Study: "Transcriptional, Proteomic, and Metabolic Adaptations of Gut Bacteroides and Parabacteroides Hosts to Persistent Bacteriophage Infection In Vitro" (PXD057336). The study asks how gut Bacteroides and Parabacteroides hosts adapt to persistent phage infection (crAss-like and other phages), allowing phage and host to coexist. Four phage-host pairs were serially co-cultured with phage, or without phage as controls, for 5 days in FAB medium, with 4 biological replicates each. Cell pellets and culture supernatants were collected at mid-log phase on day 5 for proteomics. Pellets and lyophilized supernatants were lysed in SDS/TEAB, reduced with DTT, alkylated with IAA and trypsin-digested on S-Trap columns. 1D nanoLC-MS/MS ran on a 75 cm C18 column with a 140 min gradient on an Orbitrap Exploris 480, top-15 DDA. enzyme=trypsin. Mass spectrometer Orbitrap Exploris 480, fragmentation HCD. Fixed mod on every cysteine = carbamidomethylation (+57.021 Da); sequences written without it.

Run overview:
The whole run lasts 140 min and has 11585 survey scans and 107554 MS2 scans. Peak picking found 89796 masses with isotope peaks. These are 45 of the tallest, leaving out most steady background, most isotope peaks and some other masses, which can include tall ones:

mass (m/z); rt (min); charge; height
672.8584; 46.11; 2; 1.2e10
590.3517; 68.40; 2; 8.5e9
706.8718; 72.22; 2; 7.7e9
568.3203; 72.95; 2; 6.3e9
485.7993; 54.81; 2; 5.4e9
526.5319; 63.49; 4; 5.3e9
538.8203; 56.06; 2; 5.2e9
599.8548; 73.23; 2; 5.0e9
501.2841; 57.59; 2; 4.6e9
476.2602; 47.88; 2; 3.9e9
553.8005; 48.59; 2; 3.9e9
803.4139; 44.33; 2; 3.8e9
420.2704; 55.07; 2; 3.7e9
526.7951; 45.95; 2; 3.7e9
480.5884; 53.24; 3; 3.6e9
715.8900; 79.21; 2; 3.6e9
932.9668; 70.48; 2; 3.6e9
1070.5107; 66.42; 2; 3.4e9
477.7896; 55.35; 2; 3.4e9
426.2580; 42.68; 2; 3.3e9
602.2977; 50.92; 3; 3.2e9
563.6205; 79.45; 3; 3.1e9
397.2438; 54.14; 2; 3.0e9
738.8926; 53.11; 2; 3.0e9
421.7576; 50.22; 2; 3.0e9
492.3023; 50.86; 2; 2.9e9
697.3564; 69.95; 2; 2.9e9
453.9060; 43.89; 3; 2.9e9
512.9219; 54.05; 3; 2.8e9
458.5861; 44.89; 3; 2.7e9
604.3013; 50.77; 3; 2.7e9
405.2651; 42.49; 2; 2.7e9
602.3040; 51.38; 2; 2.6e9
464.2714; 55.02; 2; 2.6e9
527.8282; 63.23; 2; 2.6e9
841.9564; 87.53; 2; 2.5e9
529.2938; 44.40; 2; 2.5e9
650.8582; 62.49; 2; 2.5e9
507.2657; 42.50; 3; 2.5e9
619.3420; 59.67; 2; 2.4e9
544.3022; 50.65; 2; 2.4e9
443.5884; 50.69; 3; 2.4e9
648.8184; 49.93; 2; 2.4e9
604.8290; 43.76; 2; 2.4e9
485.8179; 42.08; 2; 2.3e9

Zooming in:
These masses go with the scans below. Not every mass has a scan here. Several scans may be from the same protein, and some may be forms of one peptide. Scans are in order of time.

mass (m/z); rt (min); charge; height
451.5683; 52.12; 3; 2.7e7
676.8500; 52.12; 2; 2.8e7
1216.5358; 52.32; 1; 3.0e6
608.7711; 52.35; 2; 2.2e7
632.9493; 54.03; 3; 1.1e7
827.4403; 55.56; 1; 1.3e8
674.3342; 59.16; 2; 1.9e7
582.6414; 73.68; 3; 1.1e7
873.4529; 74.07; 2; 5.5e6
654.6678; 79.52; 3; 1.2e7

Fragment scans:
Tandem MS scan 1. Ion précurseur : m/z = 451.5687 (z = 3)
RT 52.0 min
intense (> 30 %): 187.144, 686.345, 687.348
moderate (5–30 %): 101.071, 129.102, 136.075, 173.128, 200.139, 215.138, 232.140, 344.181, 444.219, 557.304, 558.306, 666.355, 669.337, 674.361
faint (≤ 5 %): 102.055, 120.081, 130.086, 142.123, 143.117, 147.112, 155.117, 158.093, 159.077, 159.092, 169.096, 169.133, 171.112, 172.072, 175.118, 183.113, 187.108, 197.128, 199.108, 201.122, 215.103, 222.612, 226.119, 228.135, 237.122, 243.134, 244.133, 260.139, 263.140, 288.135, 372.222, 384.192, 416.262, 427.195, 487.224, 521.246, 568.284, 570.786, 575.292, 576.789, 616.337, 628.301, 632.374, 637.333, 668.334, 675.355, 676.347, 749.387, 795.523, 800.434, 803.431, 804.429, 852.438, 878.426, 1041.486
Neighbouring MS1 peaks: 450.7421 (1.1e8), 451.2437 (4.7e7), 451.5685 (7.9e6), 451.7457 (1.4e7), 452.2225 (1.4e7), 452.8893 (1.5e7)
Fragment assignments: 175.118 y1 | 416.262 y3 | 666.355 y5 | 852.438 y6 | 576.789 y9^2 | 201.122 b2 | 687.348 b6 | 344.181 b6^2 | 158.093 y1-NH3 | 568.284 y9-NH3^2 | 183.113 b2-H2O | 669.337 b6-H2O | 173.128 a2 | 101.071 immonium Q | 136.075 immonium Y | 159.092 immonium W
Proposed sequence: TVGDKWSYLQR
Estimated confidence: secure
Source protein: Thiol:disulfide interchange protein DsbD (dsbD, A0A6N2T236, Bacteroides intestinalis)

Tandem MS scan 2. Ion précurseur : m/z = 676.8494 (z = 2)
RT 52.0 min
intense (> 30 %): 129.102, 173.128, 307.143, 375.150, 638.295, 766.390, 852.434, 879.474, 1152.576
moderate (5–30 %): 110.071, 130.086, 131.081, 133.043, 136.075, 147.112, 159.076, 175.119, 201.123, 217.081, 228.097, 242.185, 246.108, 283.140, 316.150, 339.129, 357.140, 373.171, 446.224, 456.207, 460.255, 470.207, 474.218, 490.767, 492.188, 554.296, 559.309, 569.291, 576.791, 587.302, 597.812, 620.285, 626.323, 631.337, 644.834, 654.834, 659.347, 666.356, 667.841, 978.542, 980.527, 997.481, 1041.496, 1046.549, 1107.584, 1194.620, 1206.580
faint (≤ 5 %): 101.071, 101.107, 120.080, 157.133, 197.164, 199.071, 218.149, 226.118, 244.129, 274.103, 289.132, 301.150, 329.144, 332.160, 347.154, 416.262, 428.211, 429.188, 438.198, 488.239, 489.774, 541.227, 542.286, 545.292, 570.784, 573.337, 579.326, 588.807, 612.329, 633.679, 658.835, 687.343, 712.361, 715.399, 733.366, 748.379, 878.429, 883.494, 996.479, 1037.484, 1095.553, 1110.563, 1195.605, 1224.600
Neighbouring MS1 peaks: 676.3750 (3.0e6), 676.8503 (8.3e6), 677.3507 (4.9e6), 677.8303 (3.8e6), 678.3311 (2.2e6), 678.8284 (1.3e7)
Same neutral mass as scan 1, at another charge and at about the same time. The peaks in common include that scan's b2, b6, y1, y3, y5, y6 and y9^2.
Fragment assignments: 175.119 y1 | 416.262 y3 | 579.326 y4 | 666.356 y5 | 852.434 y6 | 980.527 y7 | 490.767 y7^2 | 1095.553 y8 | 1152.576 y9 | 576.791 y9^2 | 626.323 y10^2 | 201.123 b2 | 373.171 b4 | 687.343 b6 | 173.128 a2 | 659.347 a6 | 667.841 prec-H2O^2 | 301.150 int GDK | 101.071 immonium Q | 101.107 immonium K | 136.075 immonium Y
Proposed sequence: TVGDKWSYLQR
Estimated confidence: secure
Source protein: Thiol:disulfide interchange protein DsbD (dsbD, A0A6N2T236, Bacteroides intestinalis)

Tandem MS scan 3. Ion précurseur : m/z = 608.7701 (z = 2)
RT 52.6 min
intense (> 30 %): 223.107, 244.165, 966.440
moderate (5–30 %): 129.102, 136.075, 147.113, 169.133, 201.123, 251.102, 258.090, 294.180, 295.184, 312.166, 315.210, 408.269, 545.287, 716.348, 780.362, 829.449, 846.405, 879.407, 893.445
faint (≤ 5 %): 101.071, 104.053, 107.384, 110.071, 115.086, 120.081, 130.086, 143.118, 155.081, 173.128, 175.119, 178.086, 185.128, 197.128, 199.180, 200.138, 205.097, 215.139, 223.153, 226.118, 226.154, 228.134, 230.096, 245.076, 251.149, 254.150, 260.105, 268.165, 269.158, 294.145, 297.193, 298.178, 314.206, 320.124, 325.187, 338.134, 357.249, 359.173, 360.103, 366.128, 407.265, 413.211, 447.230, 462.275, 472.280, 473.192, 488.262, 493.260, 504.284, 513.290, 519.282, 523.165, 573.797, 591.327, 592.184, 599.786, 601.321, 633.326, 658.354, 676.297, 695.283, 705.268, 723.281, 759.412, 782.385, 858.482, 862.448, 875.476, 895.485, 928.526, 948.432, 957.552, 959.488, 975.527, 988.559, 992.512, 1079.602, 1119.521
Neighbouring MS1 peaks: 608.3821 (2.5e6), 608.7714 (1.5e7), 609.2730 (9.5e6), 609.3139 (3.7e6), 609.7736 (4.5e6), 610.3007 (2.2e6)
Fragment assignments: 147.113 y1 | 244.165 y2 | 357.249 y3 | 472.280 y4 | 601.321 y5 | 716.348 y6 | 879.407 y7 | 966.440 y8 | 251.102 b2 | 338.134 b3 | 129.102 y1-H2O | 130.086 y1-NH3 | 226.154 y2-H2O | 948.432 y8-H2O | 320.124 b3-H2O | 223.107 a2 | 245.076 int DE | 360.103 int DED | 366.128 int SYD | 523.165 int YDED | 136.075 immonium Y
Proposed sequence: SYSYDEDIPK
Estimated confidence: secure
Source protein: Thiol:disulfide interchange protein DsbD (dsbD, A0A6N2T236, Bacteroides intestinalis)
Likely interfering peptide: AGPVLM[Oxidation]EPIM[Oxidation]K (2+), giving 226.118 b3 | 294.145 y2 | 325.187 b4 | 504.284 y4 | 633.326 y5 | 780.362 y6 | 893.445 y7 | 992.512 y8

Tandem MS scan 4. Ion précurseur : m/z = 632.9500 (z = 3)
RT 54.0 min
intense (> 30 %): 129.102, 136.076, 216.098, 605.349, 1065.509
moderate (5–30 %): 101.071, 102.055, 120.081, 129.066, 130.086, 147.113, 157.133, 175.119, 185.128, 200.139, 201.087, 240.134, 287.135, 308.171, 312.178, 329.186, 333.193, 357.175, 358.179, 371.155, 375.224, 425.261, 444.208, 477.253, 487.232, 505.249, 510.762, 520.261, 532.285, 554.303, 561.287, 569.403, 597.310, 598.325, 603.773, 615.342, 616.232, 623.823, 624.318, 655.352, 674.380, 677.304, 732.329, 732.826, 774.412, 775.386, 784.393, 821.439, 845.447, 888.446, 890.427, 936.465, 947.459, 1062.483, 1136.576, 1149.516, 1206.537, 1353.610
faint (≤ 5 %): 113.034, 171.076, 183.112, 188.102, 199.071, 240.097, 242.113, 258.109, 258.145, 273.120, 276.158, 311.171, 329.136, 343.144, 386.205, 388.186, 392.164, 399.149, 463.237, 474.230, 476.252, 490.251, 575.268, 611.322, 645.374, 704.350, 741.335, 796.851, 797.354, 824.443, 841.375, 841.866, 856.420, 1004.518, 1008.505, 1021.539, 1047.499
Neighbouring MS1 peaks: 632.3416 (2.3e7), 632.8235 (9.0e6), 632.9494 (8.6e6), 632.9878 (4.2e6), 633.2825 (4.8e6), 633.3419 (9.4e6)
Fragment assignments: 175.119 y1 | 312.178 y2 | 425.261 y3 | 554.303 y4 | 655.352 y5 | 784.393 y6 | 947.459 y7 | 474.230 y7^2 | 1062.483 y8 | 1149.516 y9 | 1206.537 y10 | 603.773 y10^2 | 1353.610 y11 | 677.304 y11^2 | 741.335 y12^2 | 841.375 y14^2 | 216.098 b2 | 287.135 b3 | 732.329 y12-H2O^2 | 732.826 y12-NH3^2 | 796.851 y13-H2O^2 | 199.071 b2-NH3 | 399.149 b4-NH3 | 188.102 a2 | 101.071 immonium Q | 102.055 immonium E | 120.081 immonium F | 136.076 immonium Y | 797.354 y13-H2O^2 isotope
Proposed sequence: TNAEQFGSDYETELHR
Estimated confidence: secure
Source protein: Endoribonuclease YbeY (ybeY, A0A6N2WY89, Bacteroides intestinalis)
Likely interfering peptide: AIEKADM[Oxidation]LYAEIDRNK (3+), giving 147.113 y1 | 185.128 b2 | 532.285 y4 | 774.412 y6 | 845.447 y7 | 888.446 b8 | 1008.505 y8

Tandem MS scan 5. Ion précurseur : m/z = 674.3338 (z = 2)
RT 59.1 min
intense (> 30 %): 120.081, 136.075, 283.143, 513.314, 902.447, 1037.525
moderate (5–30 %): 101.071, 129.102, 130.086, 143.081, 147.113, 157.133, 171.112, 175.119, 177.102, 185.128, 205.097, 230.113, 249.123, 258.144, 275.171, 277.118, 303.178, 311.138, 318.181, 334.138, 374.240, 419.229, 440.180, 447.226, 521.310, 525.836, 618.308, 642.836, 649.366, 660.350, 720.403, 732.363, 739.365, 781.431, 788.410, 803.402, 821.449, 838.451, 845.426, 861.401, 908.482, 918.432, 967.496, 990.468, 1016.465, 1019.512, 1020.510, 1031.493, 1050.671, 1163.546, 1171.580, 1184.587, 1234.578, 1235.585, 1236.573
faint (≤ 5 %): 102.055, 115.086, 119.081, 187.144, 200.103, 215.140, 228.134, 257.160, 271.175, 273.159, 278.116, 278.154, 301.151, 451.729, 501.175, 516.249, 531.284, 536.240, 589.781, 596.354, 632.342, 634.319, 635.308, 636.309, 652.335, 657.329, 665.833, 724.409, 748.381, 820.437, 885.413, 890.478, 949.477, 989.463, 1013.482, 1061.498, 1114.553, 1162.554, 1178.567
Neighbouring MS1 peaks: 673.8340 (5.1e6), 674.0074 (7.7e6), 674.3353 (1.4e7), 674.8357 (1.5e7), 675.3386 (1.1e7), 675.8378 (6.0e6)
Fragment assignments: 147.113 y1 | 275.171 y2 | 374.240 y3 | 521.310 y4 | 649.366 y5 | 720.403 y6 | 821.449 y7 | 908.482 y8 | 1037.525 y9 | 1184.587 y10 | 311.138 b2 | 440.180 b3 | 129.102 y1-H2O | 130.086 y1-NH3 | 257.160 y2-H2O | 258.144 y2-NH3 | 632.342 y5-NH3 | 890.478 y8-H2O | 1019.512 y9-H2O | 283.143 a2 | 200.103 int AQ | 228.134 int VQ | 249.123 int FE-CO | 277.118 int FE | 301.151 int TAQ | 101.071 immonium Q | 102.055 immonium E | 120.081 immonium F | 136.075 immonium Y | 1020.510 y9-H2O isotope
Proposed sequence: YFESTAQFVQK
Estimated confidence: secure
Source protein: Thiol:disulfide interchange protein DsbD (dsbD, A0A6N2T236, Bacteroides intestinalis)
Likely interfering peptide: IGFEGGQM[Oxidation]PIQR (2+), giving 171.112 b2 | 175.119 y1 | 303.178 y2 | 318.181 b3 | 447.226 b4 | 513.314 y4 | 660.350 y5 | 788.410 y6 | 845.426 y7 | 902.447 y8 | 1031.493 y9 | 1178.567 y10 | 1235.585 y11

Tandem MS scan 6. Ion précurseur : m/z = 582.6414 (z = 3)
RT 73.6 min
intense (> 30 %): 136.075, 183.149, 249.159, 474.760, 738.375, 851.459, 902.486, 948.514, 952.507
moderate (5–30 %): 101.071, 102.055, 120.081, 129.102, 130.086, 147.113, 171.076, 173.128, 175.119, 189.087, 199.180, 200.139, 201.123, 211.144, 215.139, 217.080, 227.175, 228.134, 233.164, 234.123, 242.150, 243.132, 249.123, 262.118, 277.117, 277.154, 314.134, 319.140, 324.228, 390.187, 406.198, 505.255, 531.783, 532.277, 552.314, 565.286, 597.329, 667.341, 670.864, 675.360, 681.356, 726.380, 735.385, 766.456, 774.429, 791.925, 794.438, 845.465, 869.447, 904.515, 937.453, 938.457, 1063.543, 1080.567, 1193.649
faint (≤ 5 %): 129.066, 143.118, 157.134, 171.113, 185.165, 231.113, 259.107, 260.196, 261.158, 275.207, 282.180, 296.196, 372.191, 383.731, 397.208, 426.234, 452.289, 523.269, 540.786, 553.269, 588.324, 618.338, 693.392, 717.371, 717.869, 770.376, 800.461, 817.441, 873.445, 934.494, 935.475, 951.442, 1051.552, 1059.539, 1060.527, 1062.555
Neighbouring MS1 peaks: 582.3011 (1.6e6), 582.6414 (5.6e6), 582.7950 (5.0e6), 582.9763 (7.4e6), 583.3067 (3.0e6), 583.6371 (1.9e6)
Fragment assignments: 147.113 y1 | 275.207 y2 | 552.314 y4 | 681.356 y5 | 794.438 y6 | 851.459 y7 | 426.234 y7^2 | 952.507 y8 | 1080.567 y9 | 540.786 y9^2 | 1193.649 y10 | 597.329 y10^2 | 670.864 y11^2 | 735.385 y12^2 | 791.925 y13^2 | 277.154 b2 | 406.198 b3 | 553.269 b4 | 129.102 y1-H2O | 130.086 y1-NH3 | 934.494 y8-H2O | 935.475 y8-NH3 | 1062.555 y9-H2O | 1063.543 y9-NH3 | 531.783 y9-H2O^2 | 532.277 y9-NH3^2 | 588.324 y10-H2O^2 | 726.380 y12-H2O^2 | 249.159 a2 | 101.071 immonium Q | 102.055 immonium E | 120.081 immonium F | 136.075 immonium Y
Proposed sequence: YIEFLQTGLENYKK
Estimated confidence: secure
Source protein: Thiol:disulfide interchange protein DsbD (dsbD, A0A6N2T236, Bacteroides intestinalis)
Likely interfering peptide: NFGAVGIGLCR (2+), giving 175.119 y1 | 262.118 b2 | 319.140 b3 | 505.255 y4 | 618.338 y5 | 675.360 y6 | 774.429 y7 | 845.465 y8 | 902.486 y9

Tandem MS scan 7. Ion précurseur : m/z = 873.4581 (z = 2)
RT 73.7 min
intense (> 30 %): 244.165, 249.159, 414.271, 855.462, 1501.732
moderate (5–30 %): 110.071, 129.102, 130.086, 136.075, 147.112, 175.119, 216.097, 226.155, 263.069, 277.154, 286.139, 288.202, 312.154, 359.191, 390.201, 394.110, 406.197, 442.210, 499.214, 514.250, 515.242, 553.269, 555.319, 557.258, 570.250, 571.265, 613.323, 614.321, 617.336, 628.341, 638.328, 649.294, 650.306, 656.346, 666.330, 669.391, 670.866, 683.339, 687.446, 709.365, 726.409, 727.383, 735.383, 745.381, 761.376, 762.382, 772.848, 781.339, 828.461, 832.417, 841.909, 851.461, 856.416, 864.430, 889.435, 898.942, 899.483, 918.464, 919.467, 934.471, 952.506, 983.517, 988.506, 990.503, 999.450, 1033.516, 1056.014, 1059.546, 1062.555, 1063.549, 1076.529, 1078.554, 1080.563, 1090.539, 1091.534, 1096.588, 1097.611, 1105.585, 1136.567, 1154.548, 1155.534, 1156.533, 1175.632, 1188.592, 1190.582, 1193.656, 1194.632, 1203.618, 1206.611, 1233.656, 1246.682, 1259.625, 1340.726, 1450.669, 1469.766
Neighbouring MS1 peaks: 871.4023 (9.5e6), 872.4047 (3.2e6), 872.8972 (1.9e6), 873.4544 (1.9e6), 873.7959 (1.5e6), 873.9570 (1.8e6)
Same neutral mass as scan 6, at another charge and at about the same time. Recurring here: that scan's b4, y1, y7, y8, y9, y10, y11^2 and y12^2.
Fragment assignments: 147.112 y1 | 851.461 y7 | 952.506 y8 | 1080.563 y9 | 1193.656 y10 | 1340.726 y11 | 670.866 y11^2 | 1469.766 y12 | 735.383 y12^2 | 277.154 b2 | 406.197 b3 | 553.269 b4 | 129.102 y1-H2O | 130.086 y1-NH3 | 1062.555 y9-H2O | 1063.549 y9-NH3 | 1175.632 y10-H2O | 934.471 b8-H2O | 249.159 a2 | 390.201 int IEF | 136.075 immonium Y
Proposed sequence: YIEFLQTGLENYKK
Estimated confidence: secure
Source protein: Thiol:disulfide interchange protein DsbD (dsbD, A0A6N2T236, Bacteroides intestinalis)

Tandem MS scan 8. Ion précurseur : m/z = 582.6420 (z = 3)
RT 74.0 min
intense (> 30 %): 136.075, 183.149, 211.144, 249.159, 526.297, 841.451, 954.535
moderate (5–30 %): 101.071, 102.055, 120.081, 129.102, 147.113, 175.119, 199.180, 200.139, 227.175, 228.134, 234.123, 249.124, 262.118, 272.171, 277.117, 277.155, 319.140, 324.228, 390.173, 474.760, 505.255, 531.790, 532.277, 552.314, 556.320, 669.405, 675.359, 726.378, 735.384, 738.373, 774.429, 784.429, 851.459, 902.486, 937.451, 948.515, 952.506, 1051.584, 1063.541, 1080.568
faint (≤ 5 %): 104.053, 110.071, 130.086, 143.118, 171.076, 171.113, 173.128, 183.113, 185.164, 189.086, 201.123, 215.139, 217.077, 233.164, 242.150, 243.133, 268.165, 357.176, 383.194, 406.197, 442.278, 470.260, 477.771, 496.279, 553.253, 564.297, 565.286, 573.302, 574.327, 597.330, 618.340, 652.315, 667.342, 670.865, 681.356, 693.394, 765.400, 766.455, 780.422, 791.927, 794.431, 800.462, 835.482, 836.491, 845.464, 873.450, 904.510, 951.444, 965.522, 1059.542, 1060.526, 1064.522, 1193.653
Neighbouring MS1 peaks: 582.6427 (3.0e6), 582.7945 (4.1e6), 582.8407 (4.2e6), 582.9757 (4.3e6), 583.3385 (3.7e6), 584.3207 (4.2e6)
Same precursor as scan 6 and at about the same time. Shared peaks include that scan's y7, y8, y9, y10, y10^2, y11^2, y12^2 and y13^2.
Fragment assignments: 147.113 y1 | 552.314 y4 | 681.356 y5 | 851.459 y7 | 952.506 y8 | 1080.568 y9 | 1193.653 y10 | 597.330 y10^2 | 670.865 y11^2 | 735.384 y12^2 | 791.927 y13^2 | 277.155 b2 | 406.197 b3 | 129.102 y1-H2O | 130.086 y1-NH3 | 1063.541 y9-NH3 | 532.277 y9-NH3^2 | 726.378 y12-H2O^2 | 249.159 a2 | 357.176 int LEN | 101.071 immonium Q | 102.055 immonium E | 120.081 immonium F | 136.075 immonium Y
Proposed sequence: YIEFLQTGLENYKK
Estimated confidence: secure
Source protein: Thiol:disulfide interchange protein DsbD (dsbD, A0A6N2T236, Bacteroides intestinalis)
Likely interfering peptide: LPLGDINGIPR (2+), giving 175.119 y1 | 211.144 b2 | 272.171 y2 | 324.228 b3 | 442.278 y4 | 496.279 b5 | 556.320 y5 | 669.405 y6 | 780.422 b8 | 784.429 y7 | 841.451 y8 | 954.535 y9 | 1051.584 y10

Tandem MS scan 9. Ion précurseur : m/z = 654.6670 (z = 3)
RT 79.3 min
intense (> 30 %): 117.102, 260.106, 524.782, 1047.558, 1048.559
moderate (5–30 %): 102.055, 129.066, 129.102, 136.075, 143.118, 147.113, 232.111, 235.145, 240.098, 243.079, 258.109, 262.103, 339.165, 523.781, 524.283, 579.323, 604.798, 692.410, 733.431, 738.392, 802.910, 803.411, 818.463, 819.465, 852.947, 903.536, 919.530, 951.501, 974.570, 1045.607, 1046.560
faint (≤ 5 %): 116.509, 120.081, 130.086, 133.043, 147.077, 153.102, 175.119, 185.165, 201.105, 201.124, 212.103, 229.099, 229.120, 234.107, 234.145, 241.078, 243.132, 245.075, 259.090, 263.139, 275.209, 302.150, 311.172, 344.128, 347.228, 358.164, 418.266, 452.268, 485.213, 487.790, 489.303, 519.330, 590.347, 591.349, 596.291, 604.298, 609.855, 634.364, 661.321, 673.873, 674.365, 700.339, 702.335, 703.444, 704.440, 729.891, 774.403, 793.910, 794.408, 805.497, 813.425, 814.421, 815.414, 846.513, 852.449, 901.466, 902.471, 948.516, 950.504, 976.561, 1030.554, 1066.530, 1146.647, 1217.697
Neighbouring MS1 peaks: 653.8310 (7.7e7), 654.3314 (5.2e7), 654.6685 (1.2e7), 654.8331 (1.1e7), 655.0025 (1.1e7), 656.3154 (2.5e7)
Fragment assignments: 147.113 y1 | 275.209 y2 | 519.330 y4 | 634.364 y5 | 733.431 y6 | 846.513 y7 | 903.536 y8 | 452.268 y8^2 | 974.570 y9 | 487.790 y9^2 | 1045.607 y10 | 1146.647 y11 | 1217.697 y12 | 673.873 y13^2 | 738.392 y14^2 | 802.910 y15^2 | 852.449 y16^2 | 258.109 b2 | 129.102 y1-H2O | 130.086 y1-NH3 | 729.891 y14-NH3^2 | 793.910 y15-H2O^2 | 794.408 y15-NH3^2 | 240.098 b2-H2O | 241.078 b2-NH3 | 339.165 b3-H2O | 102.055 a1 | 803.411 y15^2 isotope | 852.947 y16^2 isotope
Proposed sequence: EQVEEEATAAGIVDMIKK with an M+1 precursor
Estimated confidence: probable
Source protein: Ferritin (DWX27_07685, A0A412PB39, Bacteroides intestinalis)
Likely interfering peptide: VCPMDLTAALSK (2+), giving 234.145 y2 | 260.106 b2 | 347.228 y3 | 418.266 y4 | 489.303 y5 | 590.347 y6 | 818.463 y8 | 1046.560 y10

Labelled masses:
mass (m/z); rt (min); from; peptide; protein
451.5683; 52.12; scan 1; TVGDKWSYLQR; dsbD
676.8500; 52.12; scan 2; TVGDKWSYLQR; dsbD
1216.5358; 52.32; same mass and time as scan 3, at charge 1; SYSYDEDIPK; dsbD
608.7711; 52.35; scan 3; SYSYDEDIPK; dsbD
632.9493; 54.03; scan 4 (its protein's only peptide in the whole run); TNAEQFGSDYETELHR; ybeY (rests on one peptide)
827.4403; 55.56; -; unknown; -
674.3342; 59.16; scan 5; YFESTAQFVQK; dsbD
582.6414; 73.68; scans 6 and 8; YIEFLQTGLENYKK; dsbD
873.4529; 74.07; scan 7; YIEFLQTGLENYKK; dsbD
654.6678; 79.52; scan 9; EQVEEEATAAGIVDMIKK with an M+1 precursor; Ferritin (A0A412PB39)

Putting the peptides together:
- Scans 1, 2, 3, 5, 6, 7 and 8: 4 peptides of Thiol:disulfide interchange protein DsbD (dsbD, A0A6N2T236, Bacteroides intestinalis). These scans cover residues 101-111, 626-636 and 660-683 of its 685 residues.